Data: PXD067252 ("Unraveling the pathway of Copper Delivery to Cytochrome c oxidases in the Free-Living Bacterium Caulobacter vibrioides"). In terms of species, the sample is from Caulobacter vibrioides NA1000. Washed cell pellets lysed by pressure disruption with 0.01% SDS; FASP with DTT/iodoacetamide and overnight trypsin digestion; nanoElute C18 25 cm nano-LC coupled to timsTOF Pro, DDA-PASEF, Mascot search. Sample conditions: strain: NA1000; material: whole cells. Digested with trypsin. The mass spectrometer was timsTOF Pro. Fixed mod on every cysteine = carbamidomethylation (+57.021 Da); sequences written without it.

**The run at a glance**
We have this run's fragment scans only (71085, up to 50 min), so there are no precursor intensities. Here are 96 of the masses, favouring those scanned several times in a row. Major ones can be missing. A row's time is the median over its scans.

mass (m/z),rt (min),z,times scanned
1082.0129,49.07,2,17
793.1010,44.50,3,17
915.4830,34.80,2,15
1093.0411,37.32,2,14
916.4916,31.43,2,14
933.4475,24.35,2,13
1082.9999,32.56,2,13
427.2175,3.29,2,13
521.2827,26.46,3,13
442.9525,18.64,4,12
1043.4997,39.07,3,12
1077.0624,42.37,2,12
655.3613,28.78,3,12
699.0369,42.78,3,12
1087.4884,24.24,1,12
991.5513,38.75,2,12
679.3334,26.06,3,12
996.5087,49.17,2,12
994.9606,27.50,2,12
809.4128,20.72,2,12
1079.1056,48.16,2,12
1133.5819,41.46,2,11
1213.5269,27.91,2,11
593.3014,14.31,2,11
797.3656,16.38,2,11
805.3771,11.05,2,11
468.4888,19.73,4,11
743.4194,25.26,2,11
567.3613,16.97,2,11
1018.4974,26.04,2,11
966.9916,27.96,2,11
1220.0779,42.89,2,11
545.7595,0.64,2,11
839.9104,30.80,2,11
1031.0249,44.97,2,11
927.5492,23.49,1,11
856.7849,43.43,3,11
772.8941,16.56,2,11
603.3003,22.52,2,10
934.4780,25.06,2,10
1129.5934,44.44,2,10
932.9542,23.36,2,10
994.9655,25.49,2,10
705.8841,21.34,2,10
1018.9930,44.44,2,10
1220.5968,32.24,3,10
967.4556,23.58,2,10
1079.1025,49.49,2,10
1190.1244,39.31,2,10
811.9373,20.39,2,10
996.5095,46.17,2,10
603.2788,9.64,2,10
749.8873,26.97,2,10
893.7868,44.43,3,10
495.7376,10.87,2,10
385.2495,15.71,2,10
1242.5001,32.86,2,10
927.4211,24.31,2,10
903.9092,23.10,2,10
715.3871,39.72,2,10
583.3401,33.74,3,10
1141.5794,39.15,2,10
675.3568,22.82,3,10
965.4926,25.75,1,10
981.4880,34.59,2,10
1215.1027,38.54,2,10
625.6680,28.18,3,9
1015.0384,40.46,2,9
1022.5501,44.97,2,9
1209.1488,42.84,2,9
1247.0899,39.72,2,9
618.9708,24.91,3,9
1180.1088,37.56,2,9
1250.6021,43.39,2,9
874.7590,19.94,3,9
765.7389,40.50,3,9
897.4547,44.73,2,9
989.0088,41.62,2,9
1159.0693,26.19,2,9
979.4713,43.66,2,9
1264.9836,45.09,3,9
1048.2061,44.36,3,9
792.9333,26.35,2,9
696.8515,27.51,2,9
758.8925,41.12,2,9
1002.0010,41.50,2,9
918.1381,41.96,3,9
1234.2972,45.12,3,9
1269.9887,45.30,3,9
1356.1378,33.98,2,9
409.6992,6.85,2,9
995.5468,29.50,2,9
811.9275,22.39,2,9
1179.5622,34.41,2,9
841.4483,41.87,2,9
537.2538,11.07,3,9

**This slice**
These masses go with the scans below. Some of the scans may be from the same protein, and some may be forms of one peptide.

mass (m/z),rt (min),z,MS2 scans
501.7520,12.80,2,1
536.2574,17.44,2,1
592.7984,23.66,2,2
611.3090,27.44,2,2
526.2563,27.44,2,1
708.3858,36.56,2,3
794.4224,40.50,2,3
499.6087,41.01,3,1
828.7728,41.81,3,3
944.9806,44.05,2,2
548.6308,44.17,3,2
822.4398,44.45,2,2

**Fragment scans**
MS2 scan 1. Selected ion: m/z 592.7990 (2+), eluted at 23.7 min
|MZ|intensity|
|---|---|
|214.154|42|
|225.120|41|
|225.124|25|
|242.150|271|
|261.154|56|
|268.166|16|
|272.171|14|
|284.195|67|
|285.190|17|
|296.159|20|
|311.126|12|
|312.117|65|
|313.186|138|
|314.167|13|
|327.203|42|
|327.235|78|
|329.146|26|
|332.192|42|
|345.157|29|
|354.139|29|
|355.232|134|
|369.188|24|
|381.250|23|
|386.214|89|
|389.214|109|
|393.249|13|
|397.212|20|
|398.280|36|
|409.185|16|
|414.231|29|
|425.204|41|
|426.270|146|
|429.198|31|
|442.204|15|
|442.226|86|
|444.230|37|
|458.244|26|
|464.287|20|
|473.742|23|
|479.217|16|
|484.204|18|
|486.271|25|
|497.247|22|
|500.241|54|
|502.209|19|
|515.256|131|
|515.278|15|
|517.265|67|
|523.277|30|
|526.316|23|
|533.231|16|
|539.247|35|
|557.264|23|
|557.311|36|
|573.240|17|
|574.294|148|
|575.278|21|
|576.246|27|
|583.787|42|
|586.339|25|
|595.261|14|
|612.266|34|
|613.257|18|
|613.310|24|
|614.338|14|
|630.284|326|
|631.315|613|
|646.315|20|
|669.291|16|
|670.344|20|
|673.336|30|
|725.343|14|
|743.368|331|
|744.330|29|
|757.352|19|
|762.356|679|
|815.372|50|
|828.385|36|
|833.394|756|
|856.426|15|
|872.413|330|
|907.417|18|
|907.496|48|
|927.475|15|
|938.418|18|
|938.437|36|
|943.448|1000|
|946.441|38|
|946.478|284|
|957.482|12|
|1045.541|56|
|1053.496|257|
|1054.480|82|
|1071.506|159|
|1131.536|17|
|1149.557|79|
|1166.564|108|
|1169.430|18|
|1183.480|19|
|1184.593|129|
Assigned peaks: y2 +RP = 272.17; y3 +N = 386.21; y4 +E = 515.26; y5 +D = 630.28; y6 +L = 743.37; y7 +E = 872.41; y8 +A = 943.45; y9 +Q = 1071.51; b2 +LQ = 242.15; b3 +A = 313.19; b4 +E = 442.23; b6 +LD = 670.34; y3-NH3 = 369.19; y4-H2O = 497.25; y5-NH3 = 613.26; y9-H2O = 1053.50; y9-NH3 = 1054.48; b2-NH3 = 225.12; b3-NH3 = 296.16; b4-NH3 = 425.20; a2 = 214.15; a3 = 285.19; a4 = 414.23; prec-H2O++ = 583.79; prec = 1184.59; internal QAE = 329.15; internal AELD = 429.20
Sequence: LQAELDENRP
Confidence in the match: confident
Source protein: Heme exporter protein D (CCNA_03787, A0A0H3CE33)

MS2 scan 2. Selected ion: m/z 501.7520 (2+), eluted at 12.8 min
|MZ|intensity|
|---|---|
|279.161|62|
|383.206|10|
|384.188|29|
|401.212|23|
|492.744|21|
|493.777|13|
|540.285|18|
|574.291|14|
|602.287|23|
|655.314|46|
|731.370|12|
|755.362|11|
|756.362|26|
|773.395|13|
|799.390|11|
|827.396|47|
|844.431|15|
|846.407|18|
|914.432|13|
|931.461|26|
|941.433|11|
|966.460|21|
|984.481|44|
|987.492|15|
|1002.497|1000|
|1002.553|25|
Assigned peaks: y3 +PER = 401.21; y4++ +R = 279.16; y6 +TD = 773.40; y7 +A = 844.43; y8 +S = 931.46; b6 = 602.29; y3-H2O = 383.21; y3-NH3 = 384.19; y4-NH3 = 540.29; y5-NH3 = 655.31; y6-NH3 = 756.36; y7-NH3 = 827.40; y8-NH3 = 914.43; a6 = 574.29; prec-H2O++ = 492.74; prec = 1002.50
Sequence: ASATDRPER
Confidence in the match: confident
Source protein: 3-hydroxybutyryl-CoA dehydrogenase (CCNA_00752, A0A0H3C7Q1)

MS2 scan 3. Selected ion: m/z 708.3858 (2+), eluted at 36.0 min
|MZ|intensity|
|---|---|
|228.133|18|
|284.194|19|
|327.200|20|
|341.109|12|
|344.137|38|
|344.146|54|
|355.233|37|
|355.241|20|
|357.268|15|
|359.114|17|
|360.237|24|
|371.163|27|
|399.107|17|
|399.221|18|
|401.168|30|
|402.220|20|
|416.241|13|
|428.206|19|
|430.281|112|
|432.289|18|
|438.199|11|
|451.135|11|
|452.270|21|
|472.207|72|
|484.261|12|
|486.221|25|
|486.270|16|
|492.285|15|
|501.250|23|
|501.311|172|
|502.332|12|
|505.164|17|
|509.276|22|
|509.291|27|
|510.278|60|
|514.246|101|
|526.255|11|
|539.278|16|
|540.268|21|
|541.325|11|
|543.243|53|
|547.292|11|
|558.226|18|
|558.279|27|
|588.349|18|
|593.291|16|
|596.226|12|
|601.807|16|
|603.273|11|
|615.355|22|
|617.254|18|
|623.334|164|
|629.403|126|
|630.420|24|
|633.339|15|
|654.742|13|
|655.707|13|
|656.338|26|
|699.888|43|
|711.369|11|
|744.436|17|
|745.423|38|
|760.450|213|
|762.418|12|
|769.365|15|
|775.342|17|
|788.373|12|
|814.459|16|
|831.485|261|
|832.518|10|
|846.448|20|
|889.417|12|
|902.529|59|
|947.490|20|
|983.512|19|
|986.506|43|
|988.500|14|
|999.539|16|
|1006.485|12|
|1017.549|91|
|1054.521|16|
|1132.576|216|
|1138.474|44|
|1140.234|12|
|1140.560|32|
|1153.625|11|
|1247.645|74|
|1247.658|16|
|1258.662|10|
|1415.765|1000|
Assigned peaks: y4 = 430.28; y5 +A = 501.31; y6 +K = 629.40; y7 +M = 760.45; y8 +A = 831.49; y8++ = 416.24; y9 +A = 902.53; y10 +D = 1017.55; y10++ = 509.28; y11 +D = 1132.58; y12++ +I = 623.33; b3 +GII = 284.19; b4 +D = 399.22; b5 +D = 514.25; b10 = 986.51; y8-NH3 = 814.46; y10-H2O = 999.54; y11-NH3++ = 558.28; b8-H2O = 769.37; prec-NH3++ = 699.89; prec = 1415.77; internal AALA = 327.20; internal IDD = 344.15
Sequence: GIIDDAAMKAALAR
Confidence in the match: confident
Source protein: 3-hydroxybutyryl-CoA dehydrogenase (CCNA_00752, A0A0H3C7Q1)

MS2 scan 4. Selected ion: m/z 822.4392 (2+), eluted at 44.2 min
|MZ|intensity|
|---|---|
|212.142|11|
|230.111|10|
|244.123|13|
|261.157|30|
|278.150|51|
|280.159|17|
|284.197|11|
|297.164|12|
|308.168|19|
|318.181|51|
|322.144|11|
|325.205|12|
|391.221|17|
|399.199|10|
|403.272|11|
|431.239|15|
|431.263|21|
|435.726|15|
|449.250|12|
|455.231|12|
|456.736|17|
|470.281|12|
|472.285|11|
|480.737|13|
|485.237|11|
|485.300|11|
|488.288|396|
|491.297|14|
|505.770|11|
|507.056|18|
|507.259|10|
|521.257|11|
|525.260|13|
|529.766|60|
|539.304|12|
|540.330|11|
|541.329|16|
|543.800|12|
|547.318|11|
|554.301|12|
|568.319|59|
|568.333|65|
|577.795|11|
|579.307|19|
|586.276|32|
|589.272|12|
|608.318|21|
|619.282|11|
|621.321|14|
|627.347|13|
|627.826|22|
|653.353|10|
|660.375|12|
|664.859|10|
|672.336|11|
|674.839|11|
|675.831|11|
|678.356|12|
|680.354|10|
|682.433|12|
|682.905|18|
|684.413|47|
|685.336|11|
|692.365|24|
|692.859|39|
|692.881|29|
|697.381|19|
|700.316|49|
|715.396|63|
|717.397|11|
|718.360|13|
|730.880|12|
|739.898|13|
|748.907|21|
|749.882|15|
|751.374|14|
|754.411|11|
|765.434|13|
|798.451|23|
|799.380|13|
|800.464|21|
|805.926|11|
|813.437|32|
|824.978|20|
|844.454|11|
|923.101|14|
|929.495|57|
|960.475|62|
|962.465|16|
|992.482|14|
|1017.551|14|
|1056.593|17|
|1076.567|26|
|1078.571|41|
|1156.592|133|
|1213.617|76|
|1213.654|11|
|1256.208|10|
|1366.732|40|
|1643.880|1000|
Assigned peaks: y2 +MK = 278.15; y4 +PL = 488.29; y6 +PV = 684.41; y7 +N = 798.45; y8 +M = 929.50; y9 +F = 1076.57; y10 +H = 1213.62; y12++ +GL = 692.37; y13++ +I = 748.91; b2 +FI = 261.16; b3 +G = 318.18; b4 +L = 431.26; b5 +H = 568.32; b6 +F = 715.40; b8 +MN = 960.48; b8++ = 480.74; b10 +PV = 1156.59; b12 +PL = 1366.73; y4-H2O = 470.28; y7-NH3++ = 391.22; y8-NH3++ = 456.74; b6-H2O = 697.38; a4 = 403.27; a5 = 540.33; prec-H2O++ = 813.44; prec = 1643.88; internal IGL = 284.20; internal GLH = 308.17
Sequence: FIGLHFMNPVPLMK
Confidence in the match: confident
Source protein: 3-hydroxybutyryl-CoA dehydrogenase (CCNA_00752, A0A0H3C7Q1)

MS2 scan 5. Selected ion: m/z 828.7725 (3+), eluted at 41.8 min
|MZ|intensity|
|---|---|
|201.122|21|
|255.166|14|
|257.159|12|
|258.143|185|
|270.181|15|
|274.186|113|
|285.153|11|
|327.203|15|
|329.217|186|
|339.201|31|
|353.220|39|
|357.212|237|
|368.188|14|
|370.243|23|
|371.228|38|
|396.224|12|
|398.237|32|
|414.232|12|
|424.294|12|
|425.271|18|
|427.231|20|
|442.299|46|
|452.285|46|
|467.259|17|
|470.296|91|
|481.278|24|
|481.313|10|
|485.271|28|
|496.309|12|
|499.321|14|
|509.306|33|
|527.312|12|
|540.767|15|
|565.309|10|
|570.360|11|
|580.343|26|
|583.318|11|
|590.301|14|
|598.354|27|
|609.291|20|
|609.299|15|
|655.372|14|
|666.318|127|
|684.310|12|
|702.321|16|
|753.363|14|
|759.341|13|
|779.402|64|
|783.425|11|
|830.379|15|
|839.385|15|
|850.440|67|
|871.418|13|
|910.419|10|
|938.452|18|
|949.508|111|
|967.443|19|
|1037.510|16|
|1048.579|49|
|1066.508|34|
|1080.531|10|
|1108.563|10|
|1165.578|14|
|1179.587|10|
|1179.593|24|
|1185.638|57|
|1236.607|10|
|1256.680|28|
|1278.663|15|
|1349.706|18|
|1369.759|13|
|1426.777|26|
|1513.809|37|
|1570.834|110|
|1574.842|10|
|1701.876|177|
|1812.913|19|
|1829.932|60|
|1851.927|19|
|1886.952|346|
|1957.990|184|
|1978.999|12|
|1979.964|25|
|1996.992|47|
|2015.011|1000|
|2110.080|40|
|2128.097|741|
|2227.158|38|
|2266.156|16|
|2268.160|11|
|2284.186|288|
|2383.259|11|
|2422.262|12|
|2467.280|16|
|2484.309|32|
Assigned peaks: y2 +VR = 274.19; y5 +GYD = 609.30; y6 +G = 666.32; y7 +L = 779.40; y8 +A = 850.44; y9 +V = 949.51; y10 +V = 1048.58; y11 +H = 1185.64; y12 +A = 1256.68; y13 +I = 1369.76; y14 +G = 1426.78; y15 +S = 1513.81; y16 +G = 1570.83; y17 +M = 1701.88; y18 +Q = 1829.93; y19 +G = 1886.95; y20 +A = 1957.99; y21 +G = 2015.01; y22 +I = 2128.10; y23 +V = 2227.16; y24 +G = 2284.19; y25 +V = 2383.26; b2 +TV = 201.12; b3 +G = 258.14; b4 +V = 357.21; b5 +I = 470.30; b6 +G = 527.31; b7 +A = 598.35; b8 +G = 655.37; b9 +Q = 783.43; y2-NH3 = 257.16; y18-NH3 = 1812.91; y21-H2O = 1996.99; y22-H2O = 2110.08; y24-H2O = 2266.16; b4-H2O = 339.20; b5-H2O = 452.29; b6-H2O = 509.31; b7-H2O = 580.34; a4 = 329.22; a5 = 442.30; a6 = 499.32; a7 = 570.36; prec = 2484.31; internal GVI = 270.18; internal GVIG = 327.20
Sequence: TVGVIGAGQMGSGIAHVVALGGYDVR
Confidence in the match: confident
Source protein: 3-hydroxybutyryl-CoA dehydrogenase (CCNA_00752, A0A0H3C7Q1)

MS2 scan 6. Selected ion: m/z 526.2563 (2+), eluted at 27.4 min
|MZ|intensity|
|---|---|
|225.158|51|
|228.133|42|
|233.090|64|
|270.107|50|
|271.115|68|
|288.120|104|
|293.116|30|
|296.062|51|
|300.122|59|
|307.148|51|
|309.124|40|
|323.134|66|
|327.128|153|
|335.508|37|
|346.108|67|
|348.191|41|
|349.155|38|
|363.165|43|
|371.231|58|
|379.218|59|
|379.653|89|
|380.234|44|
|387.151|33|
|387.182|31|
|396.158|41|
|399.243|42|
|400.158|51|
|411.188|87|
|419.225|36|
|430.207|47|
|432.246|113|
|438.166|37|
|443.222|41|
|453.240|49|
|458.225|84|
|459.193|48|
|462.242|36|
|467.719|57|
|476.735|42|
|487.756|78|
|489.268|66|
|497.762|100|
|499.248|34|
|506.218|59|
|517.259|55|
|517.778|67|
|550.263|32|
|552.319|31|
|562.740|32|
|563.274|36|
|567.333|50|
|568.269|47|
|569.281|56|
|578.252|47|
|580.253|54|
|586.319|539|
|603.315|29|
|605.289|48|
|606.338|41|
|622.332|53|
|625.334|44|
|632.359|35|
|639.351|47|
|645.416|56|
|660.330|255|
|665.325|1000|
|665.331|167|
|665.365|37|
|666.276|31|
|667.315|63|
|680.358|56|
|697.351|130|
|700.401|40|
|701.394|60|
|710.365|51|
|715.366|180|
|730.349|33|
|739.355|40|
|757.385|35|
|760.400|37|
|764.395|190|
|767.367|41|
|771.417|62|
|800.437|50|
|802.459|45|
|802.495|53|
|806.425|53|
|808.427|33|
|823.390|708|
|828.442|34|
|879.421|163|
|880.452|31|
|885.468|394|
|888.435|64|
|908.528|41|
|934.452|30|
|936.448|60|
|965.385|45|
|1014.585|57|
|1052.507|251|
Assigned peaks: y4 = 568.27; y5 +P = 665.33; y6 +V = 764.40; y7 +D = 879.42; b3 +ATD = 288.12; b4 +V = 387.18; y4-H2O = 550.26; b3-H2O = 270.11; b7-H2O = 730.35; prec-H2O++ = 517.26
Sequence: ATDVPTYER
Confidence in the match: probable
Source protein: 3-hydroxybutyryl-CoA dehydrogenase (CCNA_00752, A0A0H3C7Q1)

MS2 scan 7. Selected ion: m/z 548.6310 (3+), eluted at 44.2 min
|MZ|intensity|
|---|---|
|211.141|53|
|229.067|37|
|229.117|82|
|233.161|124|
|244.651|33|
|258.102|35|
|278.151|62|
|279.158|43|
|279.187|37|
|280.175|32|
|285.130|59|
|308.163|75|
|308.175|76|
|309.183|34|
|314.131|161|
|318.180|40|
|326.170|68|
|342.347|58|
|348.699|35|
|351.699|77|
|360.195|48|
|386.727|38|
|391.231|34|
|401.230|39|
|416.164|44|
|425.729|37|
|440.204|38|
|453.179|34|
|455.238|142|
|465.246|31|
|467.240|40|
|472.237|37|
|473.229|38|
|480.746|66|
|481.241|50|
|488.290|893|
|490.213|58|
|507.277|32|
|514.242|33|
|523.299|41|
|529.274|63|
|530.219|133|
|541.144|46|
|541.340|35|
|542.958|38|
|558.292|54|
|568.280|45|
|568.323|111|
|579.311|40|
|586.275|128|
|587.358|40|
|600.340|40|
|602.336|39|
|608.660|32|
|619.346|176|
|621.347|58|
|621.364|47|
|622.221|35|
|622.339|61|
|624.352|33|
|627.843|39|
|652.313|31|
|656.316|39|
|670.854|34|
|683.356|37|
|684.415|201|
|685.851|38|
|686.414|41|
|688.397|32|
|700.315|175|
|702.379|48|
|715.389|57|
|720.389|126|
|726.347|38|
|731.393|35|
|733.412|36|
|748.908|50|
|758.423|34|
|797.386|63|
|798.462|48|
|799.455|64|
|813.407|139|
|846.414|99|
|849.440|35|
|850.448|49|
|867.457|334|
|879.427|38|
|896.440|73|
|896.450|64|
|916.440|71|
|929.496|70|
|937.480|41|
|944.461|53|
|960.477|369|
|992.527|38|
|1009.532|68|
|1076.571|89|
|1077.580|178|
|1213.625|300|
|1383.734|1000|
Same neutral mass as scan 4, in a different charge state and at about the same time. Recurring here: scan 4's y2, y4, y6, y7, y8, y9, y10 and y13++.
Assigned peaks: y2 +MK = 278.15; y3 +L = 391.23; y4 +P = 488.29; y4++ = 244.65; y5 +V = 587.36; y6 +P = 684.42; y7 +N = 798.46; y8 +M = 929.50; y8++ = 465.25; y9 +F = 1076.57; y10 +H = 1213.63; y12 +GL = 1383.73; y13++ +I = 748.91; b3 +FIG = 318.18; b5 +LH = 568.32; b6 +F = 715.39; b8 +MN = 960.48; b8++ = 480.75; b9++ +P = 529.27; b8-NH3++ = 472.24; a2 = 233.16; prec-NH3+++ = 542.96; internal GLH = 308.18; internal GLHF = 455.24; internal FMNP = 490.21; internal HFMN = 530.22
Sequence: FIGLHFMNPVPLMK
Confidence in the match: confident
Source protein: 3-hydroxybutyryl-CoA dehydrogenase (CCNA_00752, A0A0H3C7Q1)

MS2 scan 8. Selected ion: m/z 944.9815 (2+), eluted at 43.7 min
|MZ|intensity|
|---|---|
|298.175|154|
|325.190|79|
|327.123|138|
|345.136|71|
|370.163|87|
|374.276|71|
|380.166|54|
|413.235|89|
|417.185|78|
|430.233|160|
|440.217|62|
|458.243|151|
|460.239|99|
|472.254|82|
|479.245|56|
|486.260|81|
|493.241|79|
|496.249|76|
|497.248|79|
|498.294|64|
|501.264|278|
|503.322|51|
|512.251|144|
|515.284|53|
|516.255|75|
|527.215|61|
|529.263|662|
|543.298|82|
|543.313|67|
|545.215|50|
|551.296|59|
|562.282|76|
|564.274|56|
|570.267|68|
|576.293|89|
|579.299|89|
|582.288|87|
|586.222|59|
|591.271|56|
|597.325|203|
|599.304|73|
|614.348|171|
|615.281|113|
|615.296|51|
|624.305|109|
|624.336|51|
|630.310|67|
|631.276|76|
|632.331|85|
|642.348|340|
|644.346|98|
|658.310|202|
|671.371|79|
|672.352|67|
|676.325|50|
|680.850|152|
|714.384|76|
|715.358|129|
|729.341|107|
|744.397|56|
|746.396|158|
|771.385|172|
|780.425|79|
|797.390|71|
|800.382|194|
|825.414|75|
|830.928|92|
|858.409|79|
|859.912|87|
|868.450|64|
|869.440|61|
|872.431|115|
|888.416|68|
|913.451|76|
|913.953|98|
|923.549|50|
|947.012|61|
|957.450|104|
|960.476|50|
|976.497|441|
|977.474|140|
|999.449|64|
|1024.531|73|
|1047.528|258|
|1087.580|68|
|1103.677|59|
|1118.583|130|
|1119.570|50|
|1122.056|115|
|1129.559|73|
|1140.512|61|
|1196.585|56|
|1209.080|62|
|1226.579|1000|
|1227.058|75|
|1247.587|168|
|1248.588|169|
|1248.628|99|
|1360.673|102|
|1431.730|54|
Assigned peaks: y3 +VKK = 374.28; y4 +E = 503.32; y6 +NE = 746.40; y8 +TE = 976.50; y9 +A = 1047.53; y10 +A = 1118.58; y11 +E = 1247.59; y11++ = 624.31; y12 +I = 1360.67; y12++ = 680.85; y13 +A = 1431.73; b4 = 345.14; b6 +LA = 529.26; b7 +I = 642.35; b8 +E = 771.39; b10 +AA = 913.45; y5-H2O = 614.35; y7-NH3 = 858.41; y11-H2O++ = 615.30; y16-NH3++ = 872.43; b5-H2O = 440.22; b7-H2O = 624.34; a6 = 501.26; internal DLAI = 413.24; y11 M+1 = 1248.59
Sequence: GATDLAIEAATENEEVKK
Confidence in the match: confident
Source protein: 3-hydroxybutyryl-CoA dehydrogenase (CCNA_00752, A0A0H3C7Q1)

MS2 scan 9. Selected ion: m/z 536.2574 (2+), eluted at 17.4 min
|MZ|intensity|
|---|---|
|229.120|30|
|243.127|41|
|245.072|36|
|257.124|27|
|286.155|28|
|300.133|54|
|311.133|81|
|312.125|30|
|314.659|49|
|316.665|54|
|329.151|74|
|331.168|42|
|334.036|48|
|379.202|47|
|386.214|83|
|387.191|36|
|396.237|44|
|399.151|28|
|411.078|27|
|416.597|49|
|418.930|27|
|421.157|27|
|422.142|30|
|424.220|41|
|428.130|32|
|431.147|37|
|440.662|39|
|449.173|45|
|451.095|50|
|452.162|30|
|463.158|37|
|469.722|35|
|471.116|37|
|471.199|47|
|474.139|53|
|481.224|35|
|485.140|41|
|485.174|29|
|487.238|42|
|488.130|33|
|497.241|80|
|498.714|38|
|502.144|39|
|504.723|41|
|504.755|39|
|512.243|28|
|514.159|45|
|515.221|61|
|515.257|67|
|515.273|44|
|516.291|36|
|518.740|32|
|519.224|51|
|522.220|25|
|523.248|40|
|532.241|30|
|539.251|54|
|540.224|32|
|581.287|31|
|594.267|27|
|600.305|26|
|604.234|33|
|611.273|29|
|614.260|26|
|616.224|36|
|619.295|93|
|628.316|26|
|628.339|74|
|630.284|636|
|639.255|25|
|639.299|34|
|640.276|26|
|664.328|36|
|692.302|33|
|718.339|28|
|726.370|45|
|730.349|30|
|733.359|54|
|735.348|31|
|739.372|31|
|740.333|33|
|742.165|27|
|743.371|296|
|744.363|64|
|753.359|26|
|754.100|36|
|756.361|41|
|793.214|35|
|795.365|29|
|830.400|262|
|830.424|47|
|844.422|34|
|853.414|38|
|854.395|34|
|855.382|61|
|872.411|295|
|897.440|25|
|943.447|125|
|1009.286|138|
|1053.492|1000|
Relative to scan 1, the neutral mass is about 113.08 Da lighter. Shared peaks include scan 1's y3, y4, y5, y6, y7 and y8.
Assigned peaks: y3 +NRP = 386.21; y4 +E = 515.26; y5 +D = 630.28; y6 +L = 743.37; y7 +E = 872.41; y8 +A = 943.45; y7-H2O = 854.40; y7-NH3 = 855.38; b3-H2O = 311.13; b4-H2O = 424.22; b5-H2O = 539.25; b8-H2O++ = 469.72; internal DENR = 515.22
Sequence: QAELDENRP
Confidence in the match: confident
Source protein: Heme exporter protein D (CCNA_03787, A0A0H3CE33)

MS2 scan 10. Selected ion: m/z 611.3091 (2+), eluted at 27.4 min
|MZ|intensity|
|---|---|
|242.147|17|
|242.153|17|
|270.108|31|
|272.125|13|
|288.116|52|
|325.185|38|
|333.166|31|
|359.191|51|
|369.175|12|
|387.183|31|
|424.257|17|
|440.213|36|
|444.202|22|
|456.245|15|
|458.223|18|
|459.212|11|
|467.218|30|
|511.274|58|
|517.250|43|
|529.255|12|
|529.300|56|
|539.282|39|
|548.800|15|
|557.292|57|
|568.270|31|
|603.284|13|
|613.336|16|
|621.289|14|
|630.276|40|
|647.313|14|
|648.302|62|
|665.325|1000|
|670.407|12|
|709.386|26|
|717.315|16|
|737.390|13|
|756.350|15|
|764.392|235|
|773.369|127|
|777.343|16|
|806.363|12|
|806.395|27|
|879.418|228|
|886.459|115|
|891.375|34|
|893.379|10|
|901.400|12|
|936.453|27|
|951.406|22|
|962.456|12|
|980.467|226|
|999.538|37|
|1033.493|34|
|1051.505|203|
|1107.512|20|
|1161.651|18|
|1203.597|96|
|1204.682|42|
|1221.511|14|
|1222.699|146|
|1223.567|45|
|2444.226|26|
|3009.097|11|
Against scan 6, this peptide measures about 170.11 Da heavier. Recurring here: scan 6's y4, y5, y6 and y7. Shifted by that mass: scan 6's b3 to 458.22 (b5 here), b4 to 557.29 (b6 here).
Assigned peaks: y4 = 568.27; y5 +P = 665.33; y5++ = 333.17; y6 +V = 764.39; y7 +D = 879.42; y7++ = 440.21; y8 +T = 980.47; y9 +A = 1051.51; b3 +GIA = 242.15; b5 +TD = 458.22; b6 +V = 557.29; y5-H2O = 647.31; y5-NH3 = 648.30; y8-H2O = 962.46; y9-H2O = 1033.49; y9-H2O++ = 517.25; b4-H2O = 325.19; b6-H2O = 539.28; a6 = 529.30; internal ATD-H2O = 270.11; internal ATD = 288.12; internal ATDV = 387.18
Sequence: GIATDVPTYER
Confidence in the match: confident
Source protein: 3-hydroxybutyryl-CoA dehydrogenase (CCNA_00752, A0A0H3C7Q1)

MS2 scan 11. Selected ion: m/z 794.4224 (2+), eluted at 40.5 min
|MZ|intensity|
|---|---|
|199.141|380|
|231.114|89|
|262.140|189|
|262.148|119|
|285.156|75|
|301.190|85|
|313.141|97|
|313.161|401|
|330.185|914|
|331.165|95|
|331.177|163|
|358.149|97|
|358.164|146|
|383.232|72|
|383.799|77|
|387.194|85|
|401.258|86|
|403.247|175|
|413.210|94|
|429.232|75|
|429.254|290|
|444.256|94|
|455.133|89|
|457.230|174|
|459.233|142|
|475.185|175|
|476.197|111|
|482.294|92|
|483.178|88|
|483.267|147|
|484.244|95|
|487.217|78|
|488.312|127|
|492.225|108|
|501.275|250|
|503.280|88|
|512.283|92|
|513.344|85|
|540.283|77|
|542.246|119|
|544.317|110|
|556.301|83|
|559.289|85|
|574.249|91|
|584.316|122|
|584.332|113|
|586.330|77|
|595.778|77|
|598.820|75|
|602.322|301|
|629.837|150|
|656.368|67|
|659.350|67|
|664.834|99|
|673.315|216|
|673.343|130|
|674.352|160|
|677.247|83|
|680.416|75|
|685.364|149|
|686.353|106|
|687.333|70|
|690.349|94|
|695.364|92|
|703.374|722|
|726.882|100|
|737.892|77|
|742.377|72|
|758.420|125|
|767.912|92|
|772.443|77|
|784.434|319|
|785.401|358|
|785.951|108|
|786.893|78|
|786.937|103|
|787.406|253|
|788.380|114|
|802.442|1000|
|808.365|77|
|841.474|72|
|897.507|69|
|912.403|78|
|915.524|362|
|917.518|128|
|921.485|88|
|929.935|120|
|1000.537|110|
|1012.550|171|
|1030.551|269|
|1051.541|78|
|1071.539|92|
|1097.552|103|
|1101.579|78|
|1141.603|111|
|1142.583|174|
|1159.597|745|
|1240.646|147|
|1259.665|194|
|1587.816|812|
Assigned peaks: nothing assigned
Sequence: not identified

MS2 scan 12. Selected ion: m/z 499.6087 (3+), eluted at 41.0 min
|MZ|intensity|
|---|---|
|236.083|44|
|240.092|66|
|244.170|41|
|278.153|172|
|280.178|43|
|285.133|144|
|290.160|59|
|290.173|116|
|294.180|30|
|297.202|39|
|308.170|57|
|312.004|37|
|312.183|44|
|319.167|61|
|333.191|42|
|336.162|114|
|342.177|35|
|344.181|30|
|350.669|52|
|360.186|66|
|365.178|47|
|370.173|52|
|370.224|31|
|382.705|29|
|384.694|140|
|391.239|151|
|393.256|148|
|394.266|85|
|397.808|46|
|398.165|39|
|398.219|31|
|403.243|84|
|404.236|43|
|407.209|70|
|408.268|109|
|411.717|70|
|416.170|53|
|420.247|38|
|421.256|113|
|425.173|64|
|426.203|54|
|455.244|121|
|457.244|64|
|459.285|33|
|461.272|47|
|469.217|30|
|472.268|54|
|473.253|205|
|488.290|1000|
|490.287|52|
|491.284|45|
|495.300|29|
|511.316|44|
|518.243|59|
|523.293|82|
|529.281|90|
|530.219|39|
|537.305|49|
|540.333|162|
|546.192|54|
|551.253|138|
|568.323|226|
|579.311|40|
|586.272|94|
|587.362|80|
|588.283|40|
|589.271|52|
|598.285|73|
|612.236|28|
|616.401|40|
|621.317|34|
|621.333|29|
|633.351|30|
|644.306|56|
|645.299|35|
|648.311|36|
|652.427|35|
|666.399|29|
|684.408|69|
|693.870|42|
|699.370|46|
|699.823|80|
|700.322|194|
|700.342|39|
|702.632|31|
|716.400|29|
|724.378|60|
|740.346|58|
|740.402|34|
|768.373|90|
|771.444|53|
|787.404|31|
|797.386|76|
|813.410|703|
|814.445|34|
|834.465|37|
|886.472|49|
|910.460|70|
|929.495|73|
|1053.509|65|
Against scan 4, the neutral mass is about 147.06 Da lighter. The peaks in common include that scan's y2, y4, y6 and y8. Shifted by that mass, divided by the ion's charge: that scan's b5 to 421.26 (b4 here), b6 to 568.32 (b5 here), b8 to 813.41 (b7 here), b8++ to 407.21 (b7++ here).
Assigned peaks: y2 +MK = 278.15; y3 +L = 391.24; y4 +P = 488.29; y5 +V = 587.36; y5++ = 294.18; y6 +P = 684.41; y8 +MN = 929.50; b4 = 421.26; b5 +F = 568.32; b6 +M = 699.37; b7 +N = 813.41; b7++ = 407.21; b8 +P = 910.46; b4-H2O = 403.24; a5 = 540.33; internal GLH = 308.17; internal LHF = 398.22; internal HFMN = 530.22
Sequence: IGLHFMNPVPLMK
Confidence in the match: confident
Source protein: 3-hydroxybutyryl-CoA dehydrogenase (CCNA_00752, A0A0H3C7Q1)

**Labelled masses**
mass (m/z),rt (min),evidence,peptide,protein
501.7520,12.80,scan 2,ASATDRPER,3-hydroxybutyryl-CoA dehydrogenase (A0A0H3C7Q1)
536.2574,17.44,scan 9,QAELDENRP,Heme exporter protein D (A0A0H3CE33)
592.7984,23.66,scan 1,LQAELDENRP,Heme exporter protein D (A0A0H3CE33)
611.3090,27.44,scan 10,GIATDVPTYER,3-hydroxybutyryl-CoA dehydrogenase (A0A0H3C7Q1)
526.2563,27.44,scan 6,ATDVPTYER,3-hydroxybutyryl-CoA dehydrogenase (A0A0H3C7Q1)
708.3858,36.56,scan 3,GIIDDAAMKAALAR,3-hydroxybutyryl-CoA dehydrogenase (A0A0H3C7Q1)
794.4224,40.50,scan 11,unassigned,-
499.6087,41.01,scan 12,IGLHFMNPVPLMK,3-hydroxybutyryl-CoA dehydrogenase (A0A0H3C7Q1)
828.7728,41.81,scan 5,TVGVIGAGQMGSGIAHVVALGGYDVR,3-hydroxybutyryl-CoA dehydrogenase (A0A0H3C7Q1)
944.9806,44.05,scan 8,GATDLAIEAATENEEVKK,3-hydroxybutyryl-CoA dehydrogenase (A0A0H3C7Q1)
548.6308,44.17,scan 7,FIGLHFMNPVPLMK,3-hydroxybutyryl-CoA dehydrogenase (A0A0H3C7Q1)
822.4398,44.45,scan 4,FIGLHFMNPVPLMK,3-hydroxybutyryl-CoA dehydrogenase (A0A0H3C7Q1)

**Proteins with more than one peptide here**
- Scans 1 and 9: 2 peptides of Heme exporter protein D (CCNA_03787, A0A0H3CE33). These scans cover residues 46-55 of its 55 residues.
- Scans 2, 3, 4, 5, 6, 7, 8, 10 and 12: 8 peptides of 3-hydroxybutyryl-CoA dehydrogenase (CCNA_00752, A0A0H3C7Q1). These scans cover residues 6-31, 58-71, 82-99, 128-150 and 157-167 of its 292 residues.